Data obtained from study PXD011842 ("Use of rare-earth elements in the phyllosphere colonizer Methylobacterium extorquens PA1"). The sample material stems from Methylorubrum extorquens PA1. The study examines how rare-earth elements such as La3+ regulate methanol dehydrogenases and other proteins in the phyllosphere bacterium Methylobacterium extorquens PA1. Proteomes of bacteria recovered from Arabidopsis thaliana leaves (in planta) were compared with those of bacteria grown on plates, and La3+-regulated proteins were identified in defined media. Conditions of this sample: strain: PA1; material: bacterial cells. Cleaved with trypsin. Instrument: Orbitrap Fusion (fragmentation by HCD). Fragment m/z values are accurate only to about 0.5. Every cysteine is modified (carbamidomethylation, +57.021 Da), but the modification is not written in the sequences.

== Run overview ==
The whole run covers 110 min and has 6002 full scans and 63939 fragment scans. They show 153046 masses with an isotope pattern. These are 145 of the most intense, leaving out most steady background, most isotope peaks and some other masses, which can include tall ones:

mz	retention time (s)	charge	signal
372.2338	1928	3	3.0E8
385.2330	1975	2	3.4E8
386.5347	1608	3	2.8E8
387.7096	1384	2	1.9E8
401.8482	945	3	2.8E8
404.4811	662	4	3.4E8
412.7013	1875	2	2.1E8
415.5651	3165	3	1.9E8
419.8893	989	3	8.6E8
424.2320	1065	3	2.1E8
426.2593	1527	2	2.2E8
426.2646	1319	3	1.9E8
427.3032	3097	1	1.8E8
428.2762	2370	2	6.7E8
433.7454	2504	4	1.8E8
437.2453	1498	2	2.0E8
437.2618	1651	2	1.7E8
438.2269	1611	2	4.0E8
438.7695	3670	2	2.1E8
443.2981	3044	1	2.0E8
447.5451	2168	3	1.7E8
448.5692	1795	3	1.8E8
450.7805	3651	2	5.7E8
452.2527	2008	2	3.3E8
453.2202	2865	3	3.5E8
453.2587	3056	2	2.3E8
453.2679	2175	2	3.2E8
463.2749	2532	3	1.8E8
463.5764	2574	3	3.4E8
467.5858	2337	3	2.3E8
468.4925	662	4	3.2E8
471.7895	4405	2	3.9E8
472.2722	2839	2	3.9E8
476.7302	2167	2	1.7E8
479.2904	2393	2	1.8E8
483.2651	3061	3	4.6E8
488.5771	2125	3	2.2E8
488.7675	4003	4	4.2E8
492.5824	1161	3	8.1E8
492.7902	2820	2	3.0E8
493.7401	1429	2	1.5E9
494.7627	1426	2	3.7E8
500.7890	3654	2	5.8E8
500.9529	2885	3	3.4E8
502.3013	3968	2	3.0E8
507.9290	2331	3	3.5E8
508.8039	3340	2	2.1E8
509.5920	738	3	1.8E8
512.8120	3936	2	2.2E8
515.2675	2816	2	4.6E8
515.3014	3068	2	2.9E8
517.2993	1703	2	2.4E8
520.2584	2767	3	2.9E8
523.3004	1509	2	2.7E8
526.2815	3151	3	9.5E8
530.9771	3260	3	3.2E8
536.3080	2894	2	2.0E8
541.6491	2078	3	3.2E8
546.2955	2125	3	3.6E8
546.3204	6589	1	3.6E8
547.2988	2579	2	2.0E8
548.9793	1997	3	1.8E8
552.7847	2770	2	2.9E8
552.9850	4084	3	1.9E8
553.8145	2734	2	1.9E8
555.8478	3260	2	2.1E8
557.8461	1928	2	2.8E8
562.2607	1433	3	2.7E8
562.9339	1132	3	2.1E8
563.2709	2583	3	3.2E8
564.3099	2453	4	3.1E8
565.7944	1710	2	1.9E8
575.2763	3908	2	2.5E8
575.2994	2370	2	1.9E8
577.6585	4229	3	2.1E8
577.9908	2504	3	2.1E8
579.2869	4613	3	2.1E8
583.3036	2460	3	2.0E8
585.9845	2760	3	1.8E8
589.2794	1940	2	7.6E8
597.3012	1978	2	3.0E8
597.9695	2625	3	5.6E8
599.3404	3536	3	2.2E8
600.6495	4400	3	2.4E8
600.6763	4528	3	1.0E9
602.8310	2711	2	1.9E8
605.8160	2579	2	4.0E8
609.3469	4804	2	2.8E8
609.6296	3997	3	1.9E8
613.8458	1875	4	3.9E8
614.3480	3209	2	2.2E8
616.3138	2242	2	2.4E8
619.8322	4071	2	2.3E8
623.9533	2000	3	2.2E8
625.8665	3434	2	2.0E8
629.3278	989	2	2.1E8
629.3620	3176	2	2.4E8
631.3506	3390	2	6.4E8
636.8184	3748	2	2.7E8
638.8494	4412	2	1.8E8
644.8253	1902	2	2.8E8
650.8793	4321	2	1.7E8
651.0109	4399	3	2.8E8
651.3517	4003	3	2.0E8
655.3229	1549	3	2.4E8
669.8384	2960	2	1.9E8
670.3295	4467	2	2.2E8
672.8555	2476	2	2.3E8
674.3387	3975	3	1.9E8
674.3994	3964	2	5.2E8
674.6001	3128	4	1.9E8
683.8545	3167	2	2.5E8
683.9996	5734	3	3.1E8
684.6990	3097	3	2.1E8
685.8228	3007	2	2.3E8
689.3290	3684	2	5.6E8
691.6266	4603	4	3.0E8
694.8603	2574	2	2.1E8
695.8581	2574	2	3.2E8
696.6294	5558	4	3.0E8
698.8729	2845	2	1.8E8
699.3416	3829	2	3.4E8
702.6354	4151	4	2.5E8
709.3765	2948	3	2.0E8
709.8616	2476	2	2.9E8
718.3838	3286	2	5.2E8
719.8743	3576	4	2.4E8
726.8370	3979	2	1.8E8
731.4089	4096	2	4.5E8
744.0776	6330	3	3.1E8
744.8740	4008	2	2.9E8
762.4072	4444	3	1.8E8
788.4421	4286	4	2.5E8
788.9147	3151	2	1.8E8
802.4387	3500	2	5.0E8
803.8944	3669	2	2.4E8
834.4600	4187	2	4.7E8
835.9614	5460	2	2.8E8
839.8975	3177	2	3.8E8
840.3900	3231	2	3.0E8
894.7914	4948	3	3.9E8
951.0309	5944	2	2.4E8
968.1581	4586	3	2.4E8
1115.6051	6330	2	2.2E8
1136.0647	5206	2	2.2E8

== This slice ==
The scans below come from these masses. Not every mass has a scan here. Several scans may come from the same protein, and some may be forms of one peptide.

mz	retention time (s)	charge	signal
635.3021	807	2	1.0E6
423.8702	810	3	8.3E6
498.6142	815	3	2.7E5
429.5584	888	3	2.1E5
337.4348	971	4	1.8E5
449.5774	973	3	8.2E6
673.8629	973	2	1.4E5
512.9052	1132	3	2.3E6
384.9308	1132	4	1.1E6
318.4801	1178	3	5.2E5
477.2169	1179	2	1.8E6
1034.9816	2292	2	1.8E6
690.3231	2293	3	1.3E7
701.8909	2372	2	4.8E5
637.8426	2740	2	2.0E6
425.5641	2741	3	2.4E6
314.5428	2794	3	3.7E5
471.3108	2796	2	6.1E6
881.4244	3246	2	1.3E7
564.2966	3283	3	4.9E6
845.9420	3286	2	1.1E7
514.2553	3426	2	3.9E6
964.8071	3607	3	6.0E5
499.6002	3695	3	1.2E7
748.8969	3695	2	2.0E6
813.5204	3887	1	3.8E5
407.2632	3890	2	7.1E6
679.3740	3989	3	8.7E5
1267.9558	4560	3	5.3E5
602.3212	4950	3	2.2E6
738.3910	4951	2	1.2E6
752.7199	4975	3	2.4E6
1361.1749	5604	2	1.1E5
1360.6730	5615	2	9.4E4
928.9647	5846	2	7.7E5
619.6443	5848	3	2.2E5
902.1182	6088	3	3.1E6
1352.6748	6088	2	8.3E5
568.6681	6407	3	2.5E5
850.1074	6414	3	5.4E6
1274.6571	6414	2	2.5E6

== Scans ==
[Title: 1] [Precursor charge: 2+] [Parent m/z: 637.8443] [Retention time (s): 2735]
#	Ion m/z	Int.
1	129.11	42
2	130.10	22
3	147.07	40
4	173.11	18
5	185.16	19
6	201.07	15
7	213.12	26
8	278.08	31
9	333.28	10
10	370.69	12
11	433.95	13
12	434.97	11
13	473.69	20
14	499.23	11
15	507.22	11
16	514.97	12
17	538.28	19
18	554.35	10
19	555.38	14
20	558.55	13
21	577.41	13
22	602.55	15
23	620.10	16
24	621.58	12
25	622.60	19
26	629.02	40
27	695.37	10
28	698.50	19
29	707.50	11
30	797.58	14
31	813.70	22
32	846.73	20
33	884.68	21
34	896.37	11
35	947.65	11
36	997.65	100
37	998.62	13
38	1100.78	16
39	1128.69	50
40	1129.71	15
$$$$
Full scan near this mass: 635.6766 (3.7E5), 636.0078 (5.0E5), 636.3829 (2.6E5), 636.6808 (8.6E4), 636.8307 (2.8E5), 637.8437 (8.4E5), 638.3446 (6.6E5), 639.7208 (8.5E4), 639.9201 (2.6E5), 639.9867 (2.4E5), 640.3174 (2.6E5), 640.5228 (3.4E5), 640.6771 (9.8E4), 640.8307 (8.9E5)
First choice: AEEVLRDALMK (prob. 99%)
Peak annotations:
- 129.11: y1-18
- 147.07: y1
- 173.11: a2
- 201.07: b2
- 278.08: y2
- 473.69: y8(2+)
- 577.41: y5
- 602.55: y10(2+)
- 629.02: prec-18(2+)
- 698.50: b6
- 813.70: b7
- 846.73: y7
- 884.68: b8
- 997.65: b9
- 998.62: b9 iso1
- 1128.69: b10
- 1129.71: b10 iso1

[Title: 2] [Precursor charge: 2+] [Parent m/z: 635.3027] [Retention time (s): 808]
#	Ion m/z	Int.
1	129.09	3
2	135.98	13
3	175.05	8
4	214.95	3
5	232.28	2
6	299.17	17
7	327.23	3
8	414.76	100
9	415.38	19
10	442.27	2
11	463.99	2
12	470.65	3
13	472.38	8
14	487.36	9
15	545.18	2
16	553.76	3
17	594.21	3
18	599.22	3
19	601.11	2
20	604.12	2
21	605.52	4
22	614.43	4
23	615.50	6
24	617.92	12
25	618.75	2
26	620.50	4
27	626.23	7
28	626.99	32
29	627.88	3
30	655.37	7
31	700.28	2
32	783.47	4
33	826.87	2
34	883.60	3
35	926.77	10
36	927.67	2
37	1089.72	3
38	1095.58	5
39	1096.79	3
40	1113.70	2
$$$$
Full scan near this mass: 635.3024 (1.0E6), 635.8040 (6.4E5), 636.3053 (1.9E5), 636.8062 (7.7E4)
First choice: YYDGRQPSAGR (prob. 99%)
Peak annotations:
- 232.28: y2
- 299.17: a2
- 327.23: b2
- 414.76: y8(2+)
- 442.27: b3
- 472.38: y9(2+)
- 487.36: y5
- 553.76: y10(2+)
- 615.50: y6
- 655.37: b5
- 783.47: b6
- 1089.72: y10-17
- 1095.58: b10

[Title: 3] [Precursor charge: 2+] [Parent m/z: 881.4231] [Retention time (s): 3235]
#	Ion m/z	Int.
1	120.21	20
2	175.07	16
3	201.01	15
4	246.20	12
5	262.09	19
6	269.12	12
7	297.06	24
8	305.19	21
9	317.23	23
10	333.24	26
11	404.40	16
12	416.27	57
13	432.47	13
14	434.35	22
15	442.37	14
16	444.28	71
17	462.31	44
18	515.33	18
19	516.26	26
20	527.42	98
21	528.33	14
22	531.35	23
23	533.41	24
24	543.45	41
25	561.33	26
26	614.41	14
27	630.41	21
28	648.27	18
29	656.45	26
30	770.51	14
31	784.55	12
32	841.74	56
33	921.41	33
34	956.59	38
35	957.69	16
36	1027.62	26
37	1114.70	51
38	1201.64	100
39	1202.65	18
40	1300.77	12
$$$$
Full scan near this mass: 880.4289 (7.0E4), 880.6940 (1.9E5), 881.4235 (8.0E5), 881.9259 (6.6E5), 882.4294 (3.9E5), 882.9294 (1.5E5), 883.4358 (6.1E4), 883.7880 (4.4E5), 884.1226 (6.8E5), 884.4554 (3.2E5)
First choice: EAGGFVSSADGGAEPLAAR (prob. 99%)
Peak annotations:
- 120.21: imm F
- 175.07: y1
- 246.20: y2
- 297.06: b4-18
- 317.23: y3
- 434.35: a5
- 444.28: b5-18
- 462.31: b5
- 527.42: y5
- 528.33: y5 iso1
- 533.41: a6
- 543.45: b6-18
- 561.33: b6
- 630.41: b7-18
- 648.27: b7
- 656.45: y6
- 784.55: y8
- 841.74: y9
- 921.41: b10
- 956.59: y10
- 957.69: y10 iso1
- 1027.62: y11
- 1114.70: y12
- 1201.64: y13
- 1202.65: y13 iso1
- 1300.77: y14

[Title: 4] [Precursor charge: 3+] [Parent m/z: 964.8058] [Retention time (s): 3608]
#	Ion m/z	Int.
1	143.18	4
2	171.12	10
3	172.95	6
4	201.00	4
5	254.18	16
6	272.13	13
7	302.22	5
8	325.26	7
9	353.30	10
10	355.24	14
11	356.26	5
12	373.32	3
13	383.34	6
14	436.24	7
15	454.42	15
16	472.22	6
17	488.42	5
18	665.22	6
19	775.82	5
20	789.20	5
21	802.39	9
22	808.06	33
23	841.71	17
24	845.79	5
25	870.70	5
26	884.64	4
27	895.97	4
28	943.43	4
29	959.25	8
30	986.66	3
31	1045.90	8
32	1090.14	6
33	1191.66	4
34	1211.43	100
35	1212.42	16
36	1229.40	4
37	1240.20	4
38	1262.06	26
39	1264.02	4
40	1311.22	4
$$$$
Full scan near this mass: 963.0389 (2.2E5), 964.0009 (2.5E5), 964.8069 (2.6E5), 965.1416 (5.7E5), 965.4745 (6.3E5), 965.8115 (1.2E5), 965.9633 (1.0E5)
First choice: VATVTPFSNNATICSYPRPNVDNQAR (prob. 90%)
Peak annotations:
- 143.18: a2
- 171.12: b2
- 254.18: b3-18
- 272.13: b3
- 302.22: y5(2+)
- 353.30: b4-18
- 454.42: b5-18
- 472.22: b5
- 488.42: y4
- 789.20: y13(2+)
- 808.06: y21(3+)
- 841.71: y22(3+)
- 845.79: y14(2+)
- 895.97: y15(2+)
- 1045.90: y18(2+)
- 1211.43: y21(2+)
- 1262.06: y22(2+)
- 1311.22: y23(2+)

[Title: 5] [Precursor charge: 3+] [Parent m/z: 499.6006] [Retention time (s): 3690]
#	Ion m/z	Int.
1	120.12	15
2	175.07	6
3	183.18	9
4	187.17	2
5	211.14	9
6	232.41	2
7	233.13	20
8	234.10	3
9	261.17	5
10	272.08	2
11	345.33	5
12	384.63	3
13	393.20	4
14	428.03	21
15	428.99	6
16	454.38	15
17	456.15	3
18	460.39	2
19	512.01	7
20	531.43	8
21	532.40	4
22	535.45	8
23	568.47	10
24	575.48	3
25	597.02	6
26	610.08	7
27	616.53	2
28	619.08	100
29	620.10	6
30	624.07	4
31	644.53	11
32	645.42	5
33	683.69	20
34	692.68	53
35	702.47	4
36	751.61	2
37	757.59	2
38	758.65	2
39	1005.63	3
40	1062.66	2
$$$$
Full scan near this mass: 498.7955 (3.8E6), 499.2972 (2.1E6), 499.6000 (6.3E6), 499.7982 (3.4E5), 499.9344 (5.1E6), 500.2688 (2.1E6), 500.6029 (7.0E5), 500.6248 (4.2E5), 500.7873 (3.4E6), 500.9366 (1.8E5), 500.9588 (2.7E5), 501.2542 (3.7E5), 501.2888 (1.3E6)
First choice: IFTLDRTDNVFR (prob. 99%)
Peak annotations:
- 120.12: imm F
- 175.07: y1
- 211.14: y3(2+)
- 233.13: a2
- 261.17: b2
- 454.38: y7(2+)
- 512.01: y8(2+)
- 535.45: y4
- 568.47: y9(2+)
- 619.08: y10(2+)
- 683.69: y11-18(2+) or y11-17(2+)
- 692.68: y11(2+)

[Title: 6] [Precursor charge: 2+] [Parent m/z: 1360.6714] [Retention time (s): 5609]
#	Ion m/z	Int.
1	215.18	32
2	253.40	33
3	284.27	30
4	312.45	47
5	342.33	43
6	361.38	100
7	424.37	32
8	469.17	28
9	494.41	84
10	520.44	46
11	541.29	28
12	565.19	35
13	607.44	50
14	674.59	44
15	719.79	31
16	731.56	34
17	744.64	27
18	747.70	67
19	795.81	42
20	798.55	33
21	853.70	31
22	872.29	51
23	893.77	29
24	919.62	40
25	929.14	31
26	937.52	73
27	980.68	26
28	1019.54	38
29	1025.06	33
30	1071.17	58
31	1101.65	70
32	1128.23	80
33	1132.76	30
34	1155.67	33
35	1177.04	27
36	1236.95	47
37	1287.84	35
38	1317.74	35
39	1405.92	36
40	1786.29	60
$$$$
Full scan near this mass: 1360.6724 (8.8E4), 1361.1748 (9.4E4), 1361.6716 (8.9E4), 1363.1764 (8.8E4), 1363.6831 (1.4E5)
First choice: FM[Oxidation]QALEEAPVAQVASEEAEDVVTLK (prob. 60%)
Peak annotations:
- 361.38: y3
- 494.41: b4
- 541.29: y5-18
- 607.44: b5
- 674.59: y6
- 919.62: b8-17 or y18-18(2+)
- 1132.76: y10 or b10

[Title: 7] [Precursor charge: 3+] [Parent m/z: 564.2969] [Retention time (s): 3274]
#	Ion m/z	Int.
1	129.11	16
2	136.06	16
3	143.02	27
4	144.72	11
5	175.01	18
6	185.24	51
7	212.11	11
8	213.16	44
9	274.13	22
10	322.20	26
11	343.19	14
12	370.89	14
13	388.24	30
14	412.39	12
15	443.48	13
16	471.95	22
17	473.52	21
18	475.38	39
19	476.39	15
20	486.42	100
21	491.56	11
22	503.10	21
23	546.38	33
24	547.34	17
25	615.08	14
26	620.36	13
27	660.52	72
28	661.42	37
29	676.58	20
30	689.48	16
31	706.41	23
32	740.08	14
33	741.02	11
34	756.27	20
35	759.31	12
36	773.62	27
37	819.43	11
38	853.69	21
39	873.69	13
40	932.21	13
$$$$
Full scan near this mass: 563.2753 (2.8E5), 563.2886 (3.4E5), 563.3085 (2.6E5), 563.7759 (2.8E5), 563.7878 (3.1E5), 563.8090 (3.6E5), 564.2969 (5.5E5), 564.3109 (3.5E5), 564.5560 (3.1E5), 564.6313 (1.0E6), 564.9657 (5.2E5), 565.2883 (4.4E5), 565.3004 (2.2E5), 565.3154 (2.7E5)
First choice: IVPSASEYAINASNVR (prob. 99%)
Peak annotations:
- 136.06: imm Y
- 175.01: y1
- 185.24: a2
- 213.16: b2
- 274.13: y2
- 388.24: y3
- 475.38: y4
- 476.39: y4 iso1
- 546.38: y5
- 660.52: y6
- 661.42: y6 iso1
- 740.08: y14(2+)
- 759.31: b15(2+)
- 773.62: y7

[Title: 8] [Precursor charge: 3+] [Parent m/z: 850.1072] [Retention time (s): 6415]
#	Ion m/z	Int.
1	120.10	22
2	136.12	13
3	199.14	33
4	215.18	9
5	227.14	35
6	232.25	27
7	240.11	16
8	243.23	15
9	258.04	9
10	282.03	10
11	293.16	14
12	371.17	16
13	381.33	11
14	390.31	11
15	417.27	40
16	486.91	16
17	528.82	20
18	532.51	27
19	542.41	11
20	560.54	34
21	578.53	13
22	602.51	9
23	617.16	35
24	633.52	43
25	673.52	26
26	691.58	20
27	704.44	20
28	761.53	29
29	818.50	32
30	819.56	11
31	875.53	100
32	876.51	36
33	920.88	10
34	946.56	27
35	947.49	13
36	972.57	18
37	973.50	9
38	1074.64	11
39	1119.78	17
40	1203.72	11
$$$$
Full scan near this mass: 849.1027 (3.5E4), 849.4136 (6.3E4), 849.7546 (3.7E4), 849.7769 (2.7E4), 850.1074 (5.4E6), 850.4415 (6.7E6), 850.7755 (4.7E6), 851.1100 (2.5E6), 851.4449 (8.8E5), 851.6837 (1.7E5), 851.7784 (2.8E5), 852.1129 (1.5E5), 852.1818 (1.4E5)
First choice: LLYETAPIAFLIEQAGGGATDGQGR (prob. 99%)
Peak annotations:
- 120.10: imm F
- 136.12: imm Y
- 199.14: a2
- 215.18: y2-17
- 227.14: b2
- 232.25: y2
- 381.33: y8(2+)
- 390.31: b3
- 417.27: y4
- 486.91: b9(2+)
- 528.82: y12-18(2+)
- 532.51: y5
- 560.54: b10(2+)
- 602.51: y13(2+) or b5-18
- 617.16: b11(2+)
- 633.52: y6
- 673.52: b12(2+) or b6-18
- 691.58: b6
- 704.44: y7
- 761.53: y8
- 818.50: y9
- 819.56: y9 iso1
- 875.53: y10
- 876.51: y10 iso1
- 946.56: y11
- 947.49: y11 iso1
- 972.57: b9
- 973.50: b9 iso1
- 1074.64: y12
- 1119.78: b10
- 1203.72: y13

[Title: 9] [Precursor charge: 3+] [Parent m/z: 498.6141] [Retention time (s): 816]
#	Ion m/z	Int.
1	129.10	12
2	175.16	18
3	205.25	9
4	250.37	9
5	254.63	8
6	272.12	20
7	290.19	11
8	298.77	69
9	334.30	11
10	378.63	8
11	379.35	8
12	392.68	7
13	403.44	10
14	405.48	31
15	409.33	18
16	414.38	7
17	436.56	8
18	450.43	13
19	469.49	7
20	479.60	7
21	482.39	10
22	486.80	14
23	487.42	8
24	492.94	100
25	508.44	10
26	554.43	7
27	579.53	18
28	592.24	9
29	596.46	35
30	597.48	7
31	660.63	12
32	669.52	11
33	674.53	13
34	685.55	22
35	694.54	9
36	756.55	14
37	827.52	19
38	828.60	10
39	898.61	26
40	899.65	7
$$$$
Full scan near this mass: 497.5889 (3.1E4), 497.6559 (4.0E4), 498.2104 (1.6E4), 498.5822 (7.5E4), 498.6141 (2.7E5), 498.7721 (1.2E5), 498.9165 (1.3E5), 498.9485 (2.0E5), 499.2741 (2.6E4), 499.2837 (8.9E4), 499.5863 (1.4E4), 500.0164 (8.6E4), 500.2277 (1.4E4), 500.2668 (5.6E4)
First choice: RLQASEAAAPPARR (prob. 99%)
Peak annotations:
- 175.16: y1
- 250.37: y4(2+)
- 298.77: y5(2+)
- 334.30: y6(2+) or b6-18(2+)
- 405.48: y8(2+)
- 409.33: y12(3+)
- 414.38: b8(2+)
- 469.49: b4
- 482.39: y4-17
- 492.94: prec-18(3+)
- 579.53: y5-17
- 596.46: y5
- 597.48: y5 iso1
- 660.63: b13(2+) or y13-18(2+)
- 669.52: y13(2+)
- 685.55: b6
- 756.55: b7
- 827.52: b8
- 828.60: b8 iso1
- 898.61: b9
- 899.65: b9 iso1

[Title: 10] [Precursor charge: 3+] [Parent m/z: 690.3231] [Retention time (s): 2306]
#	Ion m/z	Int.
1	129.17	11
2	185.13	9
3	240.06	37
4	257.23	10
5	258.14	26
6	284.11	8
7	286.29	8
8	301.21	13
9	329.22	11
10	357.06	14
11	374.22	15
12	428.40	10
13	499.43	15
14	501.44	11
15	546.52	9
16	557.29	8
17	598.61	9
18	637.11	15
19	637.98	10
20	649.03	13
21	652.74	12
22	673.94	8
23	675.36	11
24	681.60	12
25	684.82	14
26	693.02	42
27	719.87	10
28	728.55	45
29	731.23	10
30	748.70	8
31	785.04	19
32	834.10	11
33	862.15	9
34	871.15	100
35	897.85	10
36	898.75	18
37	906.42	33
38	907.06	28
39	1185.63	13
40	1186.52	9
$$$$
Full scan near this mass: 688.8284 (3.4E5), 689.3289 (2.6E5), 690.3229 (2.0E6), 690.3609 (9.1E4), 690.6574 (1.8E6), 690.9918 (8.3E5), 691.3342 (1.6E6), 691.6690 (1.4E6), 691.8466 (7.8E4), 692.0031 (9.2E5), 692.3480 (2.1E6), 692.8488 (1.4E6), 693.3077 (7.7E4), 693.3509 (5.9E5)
First choice: GSLAGDLAAQGEHNSDGDVQK (prob. 99%)
Peak annotations:
- 129.17: y1-18
- 240.06: b3-18
- 257.23: y2-18
- 258.14: b3
- 301.21: a4
- 329.22: b4
- 374.22: y3
- 501.44: b6
- 546.52: y5
- 693.02: y13(2+)
- 728.55: y14(2+)
- 785.04: y15(2+)
- 862.15: y17-18(2+) or y8
- 871.15: y17(2+)
- 906.42: y18(2+)
- 1185.63: y11
- 1186.52: y11 iso1

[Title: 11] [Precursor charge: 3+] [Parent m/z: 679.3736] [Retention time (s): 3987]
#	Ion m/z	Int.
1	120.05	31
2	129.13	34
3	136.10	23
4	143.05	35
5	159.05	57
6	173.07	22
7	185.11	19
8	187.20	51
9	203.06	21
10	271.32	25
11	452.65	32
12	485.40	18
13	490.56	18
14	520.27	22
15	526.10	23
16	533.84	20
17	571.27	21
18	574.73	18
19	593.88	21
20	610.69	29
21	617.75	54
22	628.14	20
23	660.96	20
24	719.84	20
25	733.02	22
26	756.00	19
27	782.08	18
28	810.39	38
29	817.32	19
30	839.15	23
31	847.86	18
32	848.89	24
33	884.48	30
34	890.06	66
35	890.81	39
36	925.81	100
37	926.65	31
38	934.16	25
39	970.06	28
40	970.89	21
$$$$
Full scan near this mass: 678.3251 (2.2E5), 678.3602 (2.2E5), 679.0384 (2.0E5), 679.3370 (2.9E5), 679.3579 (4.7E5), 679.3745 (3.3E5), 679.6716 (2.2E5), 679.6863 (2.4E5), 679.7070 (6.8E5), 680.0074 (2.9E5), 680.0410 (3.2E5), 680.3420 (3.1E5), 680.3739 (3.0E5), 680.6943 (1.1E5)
First choice: SVACGNEVLHRELIGLLR (prob. 75%)
Peak annotations:
- 159.05: a2
- 187.20: b2
- 485.40: y8(2+)
- 571.27: y5 or b6-18
- 593.88: y15(3+)
- 610.69: y10(2+)
- 617.75: y16(3+)
- 810.39: y14(2+)
- 817.32: b8
- 890.06: y15(2+)
- 925.81: y16(2+)

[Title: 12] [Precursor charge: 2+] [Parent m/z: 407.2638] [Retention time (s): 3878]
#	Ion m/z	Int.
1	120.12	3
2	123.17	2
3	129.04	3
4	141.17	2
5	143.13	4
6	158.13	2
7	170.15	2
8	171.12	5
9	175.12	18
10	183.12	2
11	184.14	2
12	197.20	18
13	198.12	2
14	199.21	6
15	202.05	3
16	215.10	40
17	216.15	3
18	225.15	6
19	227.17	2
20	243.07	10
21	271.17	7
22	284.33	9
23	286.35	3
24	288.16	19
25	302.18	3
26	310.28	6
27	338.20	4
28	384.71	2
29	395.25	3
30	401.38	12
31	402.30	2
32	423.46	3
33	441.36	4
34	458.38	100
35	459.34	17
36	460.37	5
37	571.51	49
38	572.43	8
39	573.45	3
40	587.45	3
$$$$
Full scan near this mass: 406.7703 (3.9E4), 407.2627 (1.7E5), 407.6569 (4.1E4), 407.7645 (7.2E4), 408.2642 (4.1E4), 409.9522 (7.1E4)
First choice: ELIGLLR (prob. 99%)
Peak annotations:
- 158.13: y1-17
- 175.12: y1
- 215.10: a2
- 225.15: b2-18
- 243.07: b2
- 271.17: y2-17
- 288.16: y2
- 338.20: b3-18
- 395.25: b4-18
- 401.38: y3
- 402.30: y3 iso1
- 441.36: y4-17
- 458.38: y4
- 459.34: y4 iso1
- 571.51: y5
- 572.43: y5 iso1

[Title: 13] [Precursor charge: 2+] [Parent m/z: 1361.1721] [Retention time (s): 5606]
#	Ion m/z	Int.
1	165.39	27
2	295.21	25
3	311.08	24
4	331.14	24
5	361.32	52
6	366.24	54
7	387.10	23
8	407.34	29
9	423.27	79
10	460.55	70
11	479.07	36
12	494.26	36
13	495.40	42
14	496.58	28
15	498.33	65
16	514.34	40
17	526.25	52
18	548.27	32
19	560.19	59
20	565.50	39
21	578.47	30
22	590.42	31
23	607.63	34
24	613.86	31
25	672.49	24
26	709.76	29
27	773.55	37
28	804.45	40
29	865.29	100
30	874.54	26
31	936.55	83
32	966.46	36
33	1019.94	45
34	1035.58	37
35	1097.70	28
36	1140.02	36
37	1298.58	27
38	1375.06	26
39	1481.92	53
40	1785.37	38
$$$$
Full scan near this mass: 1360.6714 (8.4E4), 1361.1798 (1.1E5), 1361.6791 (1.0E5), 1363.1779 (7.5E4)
First choice: FM[Oxidation]QALEEAPVAQVASEEAEDVVTLK isolated at M+1 (prob. 90%)
Peak annotations:
- 295.21: b2
- 361.32: y3
- 423.27: b3
- 460.55: y4
- 494.26: b4
- 590.42: b5-17
- 607.63: b5
- 865.29: b7
- 874.54: y8
- 936.55: b8
- 1785.37: y17

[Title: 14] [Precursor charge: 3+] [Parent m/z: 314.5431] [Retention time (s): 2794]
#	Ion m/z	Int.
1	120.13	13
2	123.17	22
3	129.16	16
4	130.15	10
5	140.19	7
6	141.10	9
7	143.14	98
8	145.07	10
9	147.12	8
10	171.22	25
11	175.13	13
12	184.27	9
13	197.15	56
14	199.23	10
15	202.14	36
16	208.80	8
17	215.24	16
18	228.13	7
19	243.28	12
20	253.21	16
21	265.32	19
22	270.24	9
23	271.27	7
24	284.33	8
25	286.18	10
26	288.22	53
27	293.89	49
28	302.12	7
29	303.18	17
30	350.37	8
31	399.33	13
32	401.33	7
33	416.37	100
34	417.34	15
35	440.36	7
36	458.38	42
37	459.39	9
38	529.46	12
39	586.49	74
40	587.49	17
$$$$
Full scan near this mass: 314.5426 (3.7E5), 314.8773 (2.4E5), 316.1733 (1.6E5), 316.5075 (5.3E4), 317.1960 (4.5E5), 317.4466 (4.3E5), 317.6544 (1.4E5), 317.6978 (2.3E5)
Relative to scan 12, the neutral mass is about 128.09 Da heavier. Shared peaks include that scan's b2. Moved by the same mass: that scan's y1 to 303.18 (y2 here), y2 to 416.37 (y3 here), y3 to 529.46 (y4 here), y4 to 586.49 (y5 here).
First choice: ELIGLLRK (prob. 99%)
Peak annotations:
- 129.16: y1-18
- 147.12: y1
- 208.80: y3(2+)
- 215.24: a2
- 243.28: b2
- 265.32: y4(2+)
- 293.89: y5(2+)
- 303.18: y2
- 350.37: y6(2+)
- 399.33: y3-17
- 416.37: y3
- 417.34: y3 iso1
- 529.46: y4
- 586.49: y5
- 587.49: y5 iso1

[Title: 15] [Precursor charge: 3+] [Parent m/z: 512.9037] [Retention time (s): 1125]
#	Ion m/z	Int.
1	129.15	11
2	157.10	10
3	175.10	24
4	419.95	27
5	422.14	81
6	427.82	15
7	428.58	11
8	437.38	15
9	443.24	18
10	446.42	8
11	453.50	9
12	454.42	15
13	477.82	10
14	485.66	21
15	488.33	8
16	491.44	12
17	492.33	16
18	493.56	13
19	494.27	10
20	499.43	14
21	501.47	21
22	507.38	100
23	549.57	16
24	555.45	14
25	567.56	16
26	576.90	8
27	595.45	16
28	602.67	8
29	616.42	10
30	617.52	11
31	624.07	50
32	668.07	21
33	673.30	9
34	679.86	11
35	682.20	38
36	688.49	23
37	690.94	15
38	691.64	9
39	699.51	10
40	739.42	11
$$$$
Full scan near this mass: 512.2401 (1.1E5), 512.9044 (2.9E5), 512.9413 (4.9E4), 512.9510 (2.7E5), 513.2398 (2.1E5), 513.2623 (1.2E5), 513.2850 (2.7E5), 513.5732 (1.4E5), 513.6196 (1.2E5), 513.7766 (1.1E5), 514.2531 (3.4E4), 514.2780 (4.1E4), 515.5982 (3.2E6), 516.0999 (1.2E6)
First choice: GSEGPRDRDFNMR (prob. 99%)
Peak annotations:
- 175.10: y1
- 419.95: y6(2+) or y3
- 422.14: y10(3+)
- 485.66: b9(2+)
- 488.33: y12-17(3+)
- 555.45: y8(2+)
- 616.42: b11(2+)
- 682.20: y5

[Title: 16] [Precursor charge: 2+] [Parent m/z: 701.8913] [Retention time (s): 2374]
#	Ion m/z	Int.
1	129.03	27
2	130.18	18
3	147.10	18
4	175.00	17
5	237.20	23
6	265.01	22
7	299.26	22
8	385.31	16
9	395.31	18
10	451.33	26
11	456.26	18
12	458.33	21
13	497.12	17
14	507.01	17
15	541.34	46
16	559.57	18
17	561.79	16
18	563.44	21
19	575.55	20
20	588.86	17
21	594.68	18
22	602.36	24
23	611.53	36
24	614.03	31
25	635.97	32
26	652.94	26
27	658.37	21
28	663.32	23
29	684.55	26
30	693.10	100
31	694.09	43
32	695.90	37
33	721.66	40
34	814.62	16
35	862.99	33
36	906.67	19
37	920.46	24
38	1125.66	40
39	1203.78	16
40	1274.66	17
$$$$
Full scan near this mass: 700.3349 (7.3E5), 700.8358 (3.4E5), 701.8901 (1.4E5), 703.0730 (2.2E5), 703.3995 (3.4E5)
Against scan 1, this peptide measures about 128.09 Da heavier. Shared peaks include that scan's y1 and y10(2+). Moved by the same mass: that scan's b9 to 1125.66 (b10 here).
First choice: KAEEVLRDALMK (prob. 99%)
Peak annotations:
- 129.03: y1-18
- 147.10: y1
- 458.33: b4
- 507.01: b9(2+)
- 563.44: b10(2+)
- 602.36: y10(2+)
- 693.10: prec-18(2+)
- 1125.66: b10
- 1203.78: y10
- 1274.66: y11

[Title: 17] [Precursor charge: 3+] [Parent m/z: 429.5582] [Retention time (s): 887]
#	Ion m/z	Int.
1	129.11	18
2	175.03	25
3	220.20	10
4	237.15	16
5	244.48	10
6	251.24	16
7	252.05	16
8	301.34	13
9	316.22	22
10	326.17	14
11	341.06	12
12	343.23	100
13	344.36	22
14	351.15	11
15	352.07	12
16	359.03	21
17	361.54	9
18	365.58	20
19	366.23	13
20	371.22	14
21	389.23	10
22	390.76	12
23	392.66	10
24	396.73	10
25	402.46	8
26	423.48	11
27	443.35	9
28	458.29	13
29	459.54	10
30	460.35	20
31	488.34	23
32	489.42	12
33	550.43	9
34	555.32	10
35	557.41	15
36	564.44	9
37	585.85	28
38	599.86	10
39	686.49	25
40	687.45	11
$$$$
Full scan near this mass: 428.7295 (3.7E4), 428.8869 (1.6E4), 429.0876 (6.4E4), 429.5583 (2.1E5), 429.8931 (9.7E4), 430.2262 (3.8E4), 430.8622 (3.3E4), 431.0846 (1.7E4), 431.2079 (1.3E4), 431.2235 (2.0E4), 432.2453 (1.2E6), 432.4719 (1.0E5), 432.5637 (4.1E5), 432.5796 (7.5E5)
First choice: VHNHIEVDPAR (prob. 99%)
Peak annotations:
- 175.03: y1
- 237.15: b2
- 301.34: b5(2+)
- 343.23: y3
- 351.15: b3 or y9(3+)
- 458.29: y4
- 488.34: b4
- 557.41: y5
- 686.49: y6
- 687.45: y6 iso1

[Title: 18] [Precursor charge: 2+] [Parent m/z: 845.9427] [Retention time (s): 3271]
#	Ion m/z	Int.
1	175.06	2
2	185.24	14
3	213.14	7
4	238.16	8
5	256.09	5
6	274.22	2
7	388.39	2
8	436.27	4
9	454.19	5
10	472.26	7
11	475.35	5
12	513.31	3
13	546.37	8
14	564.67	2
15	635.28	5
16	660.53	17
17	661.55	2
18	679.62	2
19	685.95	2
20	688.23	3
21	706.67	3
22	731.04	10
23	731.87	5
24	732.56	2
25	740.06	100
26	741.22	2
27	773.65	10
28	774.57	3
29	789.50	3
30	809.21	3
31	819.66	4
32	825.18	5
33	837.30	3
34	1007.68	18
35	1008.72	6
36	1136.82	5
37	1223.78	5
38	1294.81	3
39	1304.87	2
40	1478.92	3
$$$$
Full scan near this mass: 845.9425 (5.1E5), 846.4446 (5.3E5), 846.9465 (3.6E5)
The same neutral mass as scan 7, at another charge and at about the same time. Recurring here: that scan's b2, y2, y3, y4, y5, y6, y7 and y14(2+).
First choice: IVPSASEYAINASNVR (prob. 99%)
Peak annotations:
- 185.24: a2
- 213.14: b2
- 274.22: y2
- 388.39: y3
- 475.35: y4
- 546.37: y5
- 660.53: y6
- 661.55: y6 iso1
- 731.04: y14-18(2+)
- 740.06: y14(2+)
- 773.65: y7
- 774.57: y7 iso1
- 789.50: y15(2+)
- 819.66: a8
- 837.30: prec-18(2+)
- 1007.68: y9
- 1008.72: y9 iso1
- 1136.82: y10
- 1223.78: y11
- 1294.81: y12
- 1478.92: y14

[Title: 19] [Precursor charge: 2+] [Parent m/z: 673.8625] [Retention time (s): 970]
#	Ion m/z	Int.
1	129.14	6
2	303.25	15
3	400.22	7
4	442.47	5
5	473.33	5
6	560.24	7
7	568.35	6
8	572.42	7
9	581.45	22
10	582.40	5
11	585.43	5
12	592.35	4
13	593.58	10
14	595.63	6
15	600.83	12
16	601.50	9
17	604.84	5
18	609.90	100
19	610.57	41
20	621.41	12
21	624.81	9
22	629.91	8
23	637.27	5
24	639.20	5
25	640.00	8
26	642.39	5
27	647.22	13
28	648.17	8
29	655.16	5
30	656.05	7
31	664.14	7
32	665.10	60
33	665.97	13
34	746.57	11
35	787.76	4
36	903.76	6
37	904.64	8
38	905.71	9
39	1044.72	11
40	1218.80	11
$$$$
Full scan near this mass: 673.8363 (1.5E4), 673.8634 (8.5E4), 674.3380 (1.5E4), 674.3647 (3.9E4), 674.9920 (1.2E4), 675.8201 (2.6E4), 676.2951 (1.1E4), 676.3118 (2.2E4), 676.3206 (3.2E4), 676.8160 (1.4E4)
First choice: KGPGNFVSAADRK (prob. 99%)
Peak annotations:
- 129.14: y1-18
- 303.25: y2
- 400.22: y3-18
- 560.24: y5
- 572.42: y11-18(2+)
- 581.45: y11(2+)
- 600.83: b12(2+) or y12-18(2+)
- 601.50: b6
- 609.90: y12(2+)
- 647.22: y6
- 665.10: prec-18(2+)
- 746.57: y7
- 1044.72: b11
- 1218.80: y12

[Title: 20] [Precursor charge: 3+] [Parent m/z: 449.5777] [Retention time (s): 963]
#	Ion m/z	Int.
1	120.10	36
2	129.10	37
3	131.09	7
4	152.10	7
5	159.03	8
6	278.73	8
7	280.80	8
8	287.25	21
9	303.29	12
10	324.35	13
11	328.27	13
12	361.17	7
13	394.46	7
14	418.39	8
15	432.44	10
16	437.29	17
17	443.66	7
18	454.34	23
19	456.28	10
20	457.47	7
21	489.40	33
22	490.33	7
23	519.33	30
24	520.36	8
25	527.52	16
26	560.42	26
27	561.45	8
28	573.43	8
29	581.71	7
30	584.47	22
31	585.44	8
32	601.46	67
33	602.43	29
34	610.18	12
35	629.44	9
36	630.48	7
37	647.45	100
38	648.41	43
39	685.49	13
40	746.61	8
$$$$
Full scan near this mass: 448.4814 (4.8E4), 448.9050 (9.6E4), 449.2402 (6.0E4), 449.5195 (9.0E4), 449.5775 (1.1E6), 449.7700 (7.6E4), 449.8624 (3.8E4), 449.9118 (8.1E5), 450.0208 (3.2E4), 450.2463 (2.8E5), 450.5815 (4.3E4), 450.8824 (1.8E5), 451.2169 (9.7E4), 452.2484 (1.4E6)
Same neutral mass as scan 19, at another charge and at about the same time. The peaks in common include that scan's y2, y5, y6, y7 and y12(2+).
First choice: KGPGNFVSAADRK (prob. 99%)
Peak annotations:
- 120.10: imm F
- 129.10: y1-18
- 280.80: y5(2+)
- 303.29: y2
- 324.35: y6(2+)
- 394.46: b8(2+)
- 418.39: y3
- 437.29: b5-17
- 443.66: prec-18(3+)
- 454.34: b5
- 489.40: y4
- 490.33: y4 iso1
- 560.42: y5
- 561.45: y5 iso1
- 610.18: y12(2+)
- 629.44: y6-18
- 647.45: y6
- 648.41: y6 iso1
- 746.61: y7

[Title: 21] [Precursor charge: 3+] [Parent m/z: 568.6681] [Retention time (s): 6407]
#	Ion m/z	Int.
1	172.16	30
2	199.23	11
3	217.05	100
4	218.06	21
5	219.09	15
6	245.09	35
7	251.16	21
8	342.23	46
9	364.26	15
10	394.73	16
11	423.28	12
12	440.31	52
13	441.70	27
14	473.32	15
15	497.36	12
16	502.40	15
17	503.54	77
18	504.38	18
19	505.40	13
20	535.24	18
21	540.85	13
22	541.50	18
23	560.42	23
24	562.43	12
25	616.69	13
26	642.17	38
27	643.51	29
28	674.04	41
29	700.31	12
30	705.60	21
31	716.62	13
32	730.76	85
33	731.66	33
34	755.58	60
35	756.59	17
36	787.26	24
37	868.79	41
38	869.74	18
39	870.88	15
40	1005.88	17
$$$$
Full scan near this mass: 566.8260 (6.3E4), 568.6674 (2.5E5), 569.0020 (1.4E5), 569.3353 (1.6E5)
First choice: MLLDLLHLLTTPAPR (prob. 99%)
Peak annotations:
- 172.16: y3(2+)
- 217.05: a2
- 245.09: b2
- 423.28: y4-17
- 440.31: y4
- 473.32: b4
- 503.54: y9(2+)
- 541.50: y5
- 616.69: y11(2+)
- 642.17: y6
- 674.04: y12(2+)
- 730.76: y13(2+)
- 755.58: y7
- 756.59: y7 iso1
- 787.26: y14(2+)
- 868.79: y8
- 869.74: y8 iso1
- 1005.88: y9

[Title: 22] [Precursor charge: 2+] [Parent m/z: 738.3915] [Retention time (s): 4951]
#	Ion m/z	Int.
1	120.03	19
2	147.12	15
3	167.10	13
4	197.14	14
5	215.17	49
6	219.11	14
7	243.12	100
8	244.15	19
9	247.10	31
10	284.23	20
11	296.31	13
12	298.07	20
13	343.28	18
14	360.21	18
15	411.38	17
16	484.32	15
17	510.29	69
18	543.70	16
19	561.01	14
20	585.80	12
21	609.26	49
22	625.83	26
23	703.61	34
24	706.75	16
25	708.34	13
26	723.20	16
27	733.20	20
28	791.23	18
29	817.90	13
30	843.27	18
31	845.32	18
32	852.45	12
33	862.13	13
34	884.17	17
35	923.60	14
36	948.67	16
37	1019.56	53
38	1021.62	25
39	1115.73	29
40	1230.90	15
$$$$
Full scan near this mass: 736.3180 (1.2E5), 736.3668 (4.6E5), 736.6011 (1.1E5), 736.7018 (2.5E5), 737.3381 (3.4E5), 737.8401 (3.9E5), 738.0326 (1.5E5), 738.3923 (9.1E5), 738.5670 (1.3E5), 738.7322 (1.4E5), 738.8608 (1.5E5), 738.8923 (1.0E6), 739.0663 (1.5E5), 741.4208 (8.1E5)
First choice: LEITPAEIDAFTR (prob. 90%)
Peak annotations:
- 120.03: imm F
- 215.17: a2
- 243.12: b2
- 510.29: y9(2+)
- 561.01: y10(2+)
- 609.26: y5
- 1019.56: y9

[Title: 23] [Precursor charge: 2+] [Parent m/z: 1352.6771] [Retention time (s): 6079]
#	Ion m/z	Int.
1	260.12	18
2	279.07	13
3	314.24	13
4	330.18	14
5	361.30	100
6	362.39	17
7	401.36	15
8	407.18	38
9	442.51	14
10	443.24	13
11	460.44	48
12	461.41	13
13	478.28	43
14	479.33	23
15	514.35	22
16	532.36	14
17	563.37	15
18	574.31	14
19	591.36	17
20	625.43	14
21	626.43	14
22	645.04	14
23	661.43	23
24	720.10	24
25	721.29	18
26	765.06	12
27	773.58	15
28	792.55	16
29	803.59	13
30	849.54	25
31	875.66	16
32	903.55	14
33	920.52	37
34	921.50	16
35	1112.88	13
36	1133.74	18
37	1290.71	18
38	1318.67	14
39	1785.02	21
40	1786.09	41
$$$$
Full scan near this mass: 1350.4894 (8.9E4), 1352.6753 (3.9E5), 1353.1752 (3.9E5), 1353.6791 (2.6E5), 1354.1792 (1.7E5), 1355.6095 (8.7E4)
First choice: FMQALEEAPVAQVASEEAEDVVTLK (prob. 99%)
Peak annotations:
- 260.12: y2
- 279.07: b2
- 361.30: y3
- 362.39: y3 iso1
- 407.18: b3
- 460.44: y4
- 461.41: y4 iso1
- 478.28: b4
- 563.37: a5
- 574.31: b5-17
- 591.36: b5
- 803.59: y7
- 849.54: b7
- 903.55: b8-17
- 920.52: b8
- 921.50: b8 iso1
- 1290.71: y12
- 1785.02: y17

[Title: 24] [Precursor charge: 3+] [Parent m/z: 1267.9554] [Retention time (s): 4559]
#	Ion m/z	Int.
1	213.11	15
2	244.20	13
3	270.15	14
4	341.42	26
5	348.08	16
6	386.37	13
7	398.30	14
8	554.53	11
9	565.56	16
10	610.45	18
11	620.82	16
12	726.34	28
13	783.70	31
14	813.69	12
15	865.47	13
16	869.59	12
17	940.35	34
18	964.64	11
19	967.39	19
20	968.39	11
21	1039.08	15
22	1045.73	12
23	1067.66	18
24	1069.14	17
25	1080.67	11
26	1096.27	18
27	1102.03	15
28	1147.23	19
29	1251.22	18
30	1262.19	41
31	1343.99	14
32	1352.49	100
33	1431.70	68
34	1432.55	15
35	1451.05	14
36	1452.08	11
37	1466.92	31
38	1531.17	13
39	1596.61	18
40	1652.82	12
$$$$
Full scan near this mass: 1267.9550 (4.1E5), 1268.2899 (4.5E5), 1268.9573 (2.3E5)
First choice: LVGVQIMQAGTPSSNGFEGSLYNPNDGKTYSGSVTPK isolated at M+1 (prob. 25%) / LVGVQIMQAGTPSSN[Deamidated]GFEGSLYNPNDGKTYSGSVTPK (prob. 25%) / LVGVQIMQAGTPSSNGFEGSLYNPN[Deamidated]DGKTYSGSVTPK (prob. 20%) / LVGVQIMQAGTPSSNGFEGSLYN[Deamidated]PNDGKTYSGSVTPK (prob. 5%)
Peak annotations, taking the likeliest candidate:
- 213.11: b2
- 244.20: y2
- 270.15: b3
- 610.45: b6
- 869.59: b8 or y25(3+)
- 940.35: b9
- 964.64: y18(2+)
- 1067.66: y10
- 1080.67: b11-18
- 1251.22: y24-18(2+)
- 1352.49: y26(2+)
- 1466.92: y29(2+)
- 1531.17: y30(2+)
- 1596.61: y31(2+)
- 1652.82: y32(2+)

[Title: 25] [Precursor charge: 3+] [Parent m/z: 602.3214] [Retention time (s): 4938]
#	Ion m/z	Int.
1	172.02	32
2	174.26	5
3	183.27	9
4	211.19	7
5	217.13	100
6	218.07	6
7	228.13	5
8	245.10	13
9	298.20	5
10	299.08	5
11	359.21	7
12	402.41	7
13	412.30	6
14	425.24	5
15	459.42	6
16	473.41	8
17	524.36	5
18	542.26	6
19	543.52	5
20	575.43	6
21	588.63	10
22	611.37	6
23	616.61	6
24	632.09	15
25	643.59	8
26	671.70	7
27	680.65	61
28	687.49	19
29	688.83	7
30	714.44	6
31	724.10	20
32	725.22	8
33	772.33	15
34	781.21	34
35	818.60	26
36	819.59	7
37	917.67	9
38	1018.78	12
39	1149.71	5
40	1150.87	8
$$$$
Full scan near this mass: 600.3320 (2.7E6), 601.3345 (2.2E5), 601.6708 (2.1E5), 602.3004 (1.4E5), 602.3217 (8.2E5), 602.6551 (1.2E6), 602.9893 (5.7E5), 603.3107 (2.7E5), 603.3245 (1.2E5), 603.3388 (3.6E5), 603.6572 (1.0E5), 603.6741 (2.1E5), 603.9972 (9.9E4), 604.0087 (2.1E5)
First choice: MINSPLMTVMVDAVRK (prob. 99%)
Peak annotations:
- 217.13: a2
- 359.21: b3
- 402.41: y3
- 459.42: y8(2+)
- 473.41: y4
- 543.52: b5
- 575.43: y10(2+)
- 588.63: y5
- 632.09: y11(2+)
- 680.65: y12(2+)
- 687.49: y6
- 724.10: y13(2+)
- 772.33: y14-18(2+) or y14-17(2+)
- 781.21: y14(2+)
- 818.60: y7
- 819.59: y7 iso1
- 917.67: y8
- 1018.78: y9
- 1149.71: y10

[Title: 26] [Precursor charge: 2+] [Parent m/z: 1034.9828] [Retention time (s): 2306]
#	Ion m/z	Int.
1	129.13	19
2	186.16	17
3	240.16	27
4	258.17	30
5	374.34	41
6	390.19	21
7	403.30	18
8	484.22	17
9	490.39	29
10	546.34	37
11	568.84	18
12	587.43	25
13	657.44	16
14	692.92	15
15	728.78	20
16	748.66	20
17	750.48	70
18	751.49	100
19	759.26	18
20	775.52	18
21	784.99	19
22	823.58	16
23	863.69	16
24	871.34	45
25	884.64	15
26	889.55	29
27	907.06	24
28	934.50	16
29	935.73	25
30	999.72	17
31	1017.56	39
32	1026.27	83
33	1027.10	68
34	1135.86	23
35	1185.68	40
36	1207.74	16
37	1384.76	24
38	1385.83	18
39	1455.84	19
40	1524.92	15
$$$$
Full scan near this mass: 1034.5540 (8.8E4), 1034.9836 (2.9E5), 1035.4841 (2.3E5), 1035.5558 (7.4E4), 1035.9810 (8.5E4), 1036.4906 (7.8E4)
Same neutral mass as scan 10, in a different charge state and at about the same time. The peaks in common include scan 10's b3, y3, y5, y11, y13(2+), y14(2+), y15(2+) and y17(2+).
First choice: GSLAGDLAAQGEHNSDGDVQK (prob. 99%)
Peak annotations:
- 129.13: y1-18
- 240.16: b3-18
- 258.17: b3
- 374.34: y3
- 546.34: y5
- 657.44: a8 or y12(2+)
- 692.92: y13(2+)
- 728.78: y14(2+)
- 748.66: y7
- 784.99: y15(2+)
- 871.34: y17(2+)
- 884.64: b10
- 999.72: y9
- 1026.27: prec-18(2+)
- 1185.68: y11
- 1207.74: b13
- 1384.76: y13
- 1385.83: y13 iso1
- 1455.84: y14

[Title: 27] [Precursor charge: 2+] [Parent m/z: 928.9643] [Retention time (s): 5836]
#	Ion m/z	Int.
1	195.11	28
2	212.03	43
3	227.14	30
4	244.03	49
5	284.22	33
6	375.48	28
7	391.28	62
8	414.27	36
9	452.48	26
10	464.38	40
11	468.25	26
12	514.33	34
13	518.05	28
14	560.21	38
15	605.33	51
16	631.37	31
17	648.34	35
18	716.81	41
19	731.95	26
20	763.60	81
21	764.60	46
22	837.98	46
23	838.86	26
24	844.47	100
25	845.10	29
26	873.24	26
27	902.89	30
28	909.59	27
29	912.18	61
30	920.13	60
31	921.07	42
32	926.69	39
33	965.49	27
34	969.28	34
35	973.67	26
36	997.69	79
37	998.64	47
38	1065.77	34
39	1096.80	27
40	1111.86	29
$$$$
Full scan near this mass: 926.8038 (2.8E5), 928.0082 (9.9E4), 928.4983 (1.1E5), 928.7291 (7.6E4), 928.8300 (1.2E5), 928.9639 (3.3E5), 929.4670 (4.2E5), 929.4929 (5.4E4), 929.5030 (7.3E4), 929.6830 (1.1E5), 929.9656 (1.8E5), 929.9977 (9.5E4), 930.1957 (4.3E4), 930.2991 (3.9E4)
First choice: QDFADALVAYGTPYLGR (prob. 99%)
Peak annotations:
- 227.14: b2-17
- 244.03: b2
- 391.28: b3
- 560.21: b5-17
- 605.33: y5
- 631.37: b6-17
- 648.34: b6
- 763.60: y7
- 764.60: y7 iso1
- 909.59: y8-17
- 920.13: prec-18(2+)
- 926.69: y8
- 997.69: y9
- 998.64: y9 iso1
- 1096.80: y10

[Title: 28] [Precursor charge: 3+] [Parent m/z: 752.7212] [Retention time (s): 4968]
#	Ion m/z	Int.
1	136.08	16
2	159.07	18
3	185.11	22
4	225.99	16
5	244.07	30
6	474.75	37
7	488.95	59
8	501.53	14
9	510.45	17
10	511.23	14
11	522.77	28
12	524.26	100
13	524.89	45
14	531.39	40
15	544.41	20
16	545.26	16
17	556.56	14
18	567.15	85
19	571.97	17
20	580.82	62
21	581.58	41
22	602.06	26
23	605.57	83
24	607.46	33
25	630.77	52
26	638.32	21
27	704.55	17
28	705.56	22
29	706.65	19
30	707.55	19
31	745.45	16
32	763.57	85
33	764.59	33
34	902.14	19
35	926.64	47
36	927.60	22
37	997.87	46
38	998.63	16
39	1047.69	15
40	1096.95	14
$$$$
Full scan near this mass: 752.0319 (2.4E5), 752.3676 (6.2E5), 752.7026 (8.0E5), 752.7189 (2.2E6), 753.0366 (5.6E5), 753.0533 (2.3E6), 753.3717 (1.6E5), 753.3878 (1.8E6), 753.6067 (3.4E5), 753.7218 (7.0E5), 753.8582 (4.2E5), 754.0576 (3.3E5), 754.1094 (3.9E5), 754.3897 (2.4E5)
Relative to scan 27, this peptide measures about 399.23 Da heavier. Shared peaks include scan 27's y7, y8, y9 and y10. Shifted by that mass: scan 27's b6 to 1047.69 (b10 here).
First choice: VSGRQDFADALVAYGTPYLGR (prob. 90%)
Peak annotations:
- 136.08: imm Y
- 244.07: b3
- 488.95: b9(2+)
- 510.45: b5-18
- 524.26: b10(2+)
- 571.97: b11-18(2+)
- 580.82: b11(2+)
- 605.57: y5 or y11(2+)
- 630.77: b12(2+)
- 745.45: y7-18
- 763.57: y7
- 764.59: y7 iso1
- 926.64: y8
- 927.60: y8 iso1
- 997.87: y9
- 1047.69: b10
- 1096.95: y10

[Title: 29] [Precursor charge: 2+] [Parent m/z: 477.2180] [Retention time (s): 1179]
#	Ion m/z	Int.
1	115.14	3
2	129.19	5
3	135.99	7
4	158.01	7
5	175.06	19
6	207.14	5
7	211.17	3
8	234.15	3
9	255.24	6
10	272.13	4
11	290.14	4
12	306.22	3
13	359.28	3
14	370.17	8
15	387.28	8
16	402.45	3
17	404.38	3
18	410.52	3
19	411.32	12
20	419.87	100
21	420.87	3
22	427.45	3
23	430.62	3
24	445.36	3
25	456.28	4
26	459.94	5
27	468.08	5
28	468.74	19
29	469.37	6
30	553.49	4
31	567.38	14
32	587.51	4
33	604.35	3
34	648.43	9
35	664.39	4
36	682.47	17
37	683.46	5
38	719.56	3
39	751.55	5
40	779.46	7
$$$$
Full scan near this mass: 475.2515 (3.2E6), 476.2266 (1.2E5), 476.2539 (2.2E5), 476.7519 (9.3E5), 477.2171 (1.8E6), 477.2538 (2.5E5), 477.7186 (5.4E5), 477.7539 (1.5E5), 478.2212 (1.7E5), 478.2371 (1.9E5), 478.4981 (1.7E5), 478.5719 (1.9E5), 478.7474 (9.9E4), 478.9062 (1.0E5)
First choice: DRDFNMR (prob. 99%)
Peak annotations:
- 175.06: y1
- 255.24: b2-17
- 272.13: b2
- 306.22: y2
- 359.28: a3
- 370.17: b3-17
- 387.28: b3
- 419.87: y6(2+)
- 567.38: y4
- 648.43: b5
- 664.39: y5-18
- 682.47: y5
- 683.46: y5 iso1
- 779.46: b6

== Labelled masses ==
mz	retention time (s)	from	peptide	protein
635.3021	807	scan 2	YYDGRQPSAGR	fbp
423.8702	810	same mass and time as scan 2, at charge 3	YYDGRQPSAGR	fbp
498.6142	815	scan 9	RLQASEAAAPPARR	Glycosyltransferase (A0AAX3WP85)
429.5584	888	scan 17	VHNHIEVDPAR	Glycosyltransferase (A0AAX3WP85)
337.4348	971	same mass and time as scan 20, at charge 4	KGPGNFVSAADRK	Inositol-1-monophosphatase (A0A1S1P2W4)
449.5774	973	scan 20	KGPGNFVSAADRK	Inositol-1-monophosphatase (A0A1S1P2W4)
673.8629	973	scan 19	KGPGNFVSAADRK	Inositol-1-monophosphatase (A0A1S1P2W4)
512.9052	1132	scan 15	GSEGPRDRDFNMR	fbp
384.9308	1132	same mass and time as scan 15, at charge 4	GSEGPRDRDFNMR	fbp
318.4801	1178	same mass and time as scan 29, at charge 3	DRDFNMR	fbp
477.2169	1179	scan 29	DRDFNMR	fbp
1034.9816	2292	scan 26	GSLAGDLAAQGEHNSDGDVQK	fbp
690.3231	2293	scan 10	GSLAGDLAAQGEHNSDGDVQK	fbp
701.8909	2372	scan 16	KAEEVLRDALMK	Inositol-1-monophosphatase (A0A1S1P2W4)
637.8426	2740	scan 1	AEEVLRDALMK	Inositol-1-monophosphatase (A0A1S1P2W4)
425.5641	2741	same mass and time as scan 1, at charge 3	AEEVLRDALMK	Inositol-1-monophosphatase (A0A1S1P2W4)
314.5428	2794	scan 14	ELIGLLRK	Inositol-1-monophosphatase (A0A1S1P2W4)
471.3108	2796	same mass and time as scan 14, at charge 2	ELIGLLRK	Inositol-1-monophosphatase (A0A1S1P2W4)
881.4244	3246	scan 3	EAGGFVSSADGGAEPLAAR	Inositol-1-monophosphatase (A0A1S1P2W4)
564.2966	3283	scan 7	IVPSASEYAINASNVR	fbp
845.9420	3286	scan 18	IVPSASEYAINASNVR	fbp
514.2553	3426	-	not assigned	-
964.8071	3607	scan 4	VATVTPFSNNATICSYPRPNVDNQAR	Glycosyltransferase (A0AAX3WP85)
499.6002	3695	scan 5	IFTLDRTDNVFR	fbp
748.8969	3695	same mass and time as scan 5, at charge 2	IFTLDRTDNVFR	fbp
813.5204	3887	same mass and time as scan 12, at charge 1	ELIGLLR	Inositol-1-monophosphatase (A0A1S1P2W4)
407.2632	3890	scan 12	ELIGLLR	Inositol-1-monophosphatase (A0A1S1P2W4)
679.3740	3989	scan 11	SVACGNEVLHRELIGLLR (uncertain)	Inositol-1-monophosphatase (A0A1S1P2W4), if the peptide is right
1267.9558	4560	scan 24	LVGVQIMQAGTPSSNGFEGSLYNPNDGKTYSGSVTPK isolated at M+1 (only a guess)	DUF2147 domain-containing protein (A0AAX3WLX7), if the peptide is right
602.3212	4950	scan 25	MINSPLMTVMVDAVRK	Inositol-1-monophosphatase (A0A1S1P2W4)
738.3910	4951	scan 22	LEITPAEIDAFTR	Glycosyltransferase (A0AAX3WP85)
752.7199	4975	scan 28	VSGRQDFADALVAYGTPYLGR	Inositol-1-monophosphatase (A0A1S1P2W4)
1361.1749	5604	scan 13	FM[Oxidation]QALEEAPVAQVASEEAEDVVTLK isolated at M+1	fbp
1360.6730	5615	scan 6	FM[Oxidation]QALEEAPVAQVASEEAEDVVTLK (uncertain)	fbp, if the peptide is right
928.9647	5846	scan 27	QDFADALVAYGTPYLGR	Inositol-1-monophosphatase (A0A1S1P2W4)
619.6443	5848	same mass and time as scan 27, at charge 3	QDFADALVAYGTPYLGR	Inositol-1-monophosphatase (A0A1S1P2W4)
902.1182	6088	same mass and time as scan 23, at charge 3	FMQALEEAPVAQVASEEAEDVVTLK	fbp
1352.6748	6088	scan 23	FMQALEEAPVAQVASEEAEDVVTLK	fbp
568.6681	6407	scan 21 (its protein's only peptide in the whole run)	MLLDLLHLLTTPAPR	Class I SAM-dependent methyltransferase (A0AAX3WLB2) (rests on one peptide)
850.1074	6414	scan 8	LLYETAPIAFLIEQAGGGATDGQGR	fbp
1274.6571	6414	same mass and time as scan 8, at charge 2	LLYETAPIAFLIEQAGGGATDGQGR	fbp

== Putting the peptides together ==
- Scans 1, 3, 12, 14, 16, 19, 20, 25, 27 and 28: 9 peptides of Inositol-1-monophosphatase (BK022_18435, A0A1S1P2W4, Methylorubrum extorquens). These scans cover residues 1-16, 36-59, 144-164, 224-242 and 254-261 of its 264 residues. Scan 11 may belong here too.
- Scans 2, 5, 7, 8, 10, 13, 15, 18, 23, 26 and 29: 8 peptides of Fructose-1,6-bisphosphatase class 1 (fbp, A9W1C8, Methylorubrum extorquens). These scans cover residues 47-67, 77-101, 175-186, 194-209, 225-237, 273-297 and 326-336 of its 348 residues. Scan 6 may belong here too.
- Scans 4, 9, 17 and 22: 4 peptides of Glycosyltransferase (KEC54_12550, A0AAX3WP85, Methylorubrum extorquens). These scans cover residues 214-227, 470-508 and 607-617 of its 1056 residues.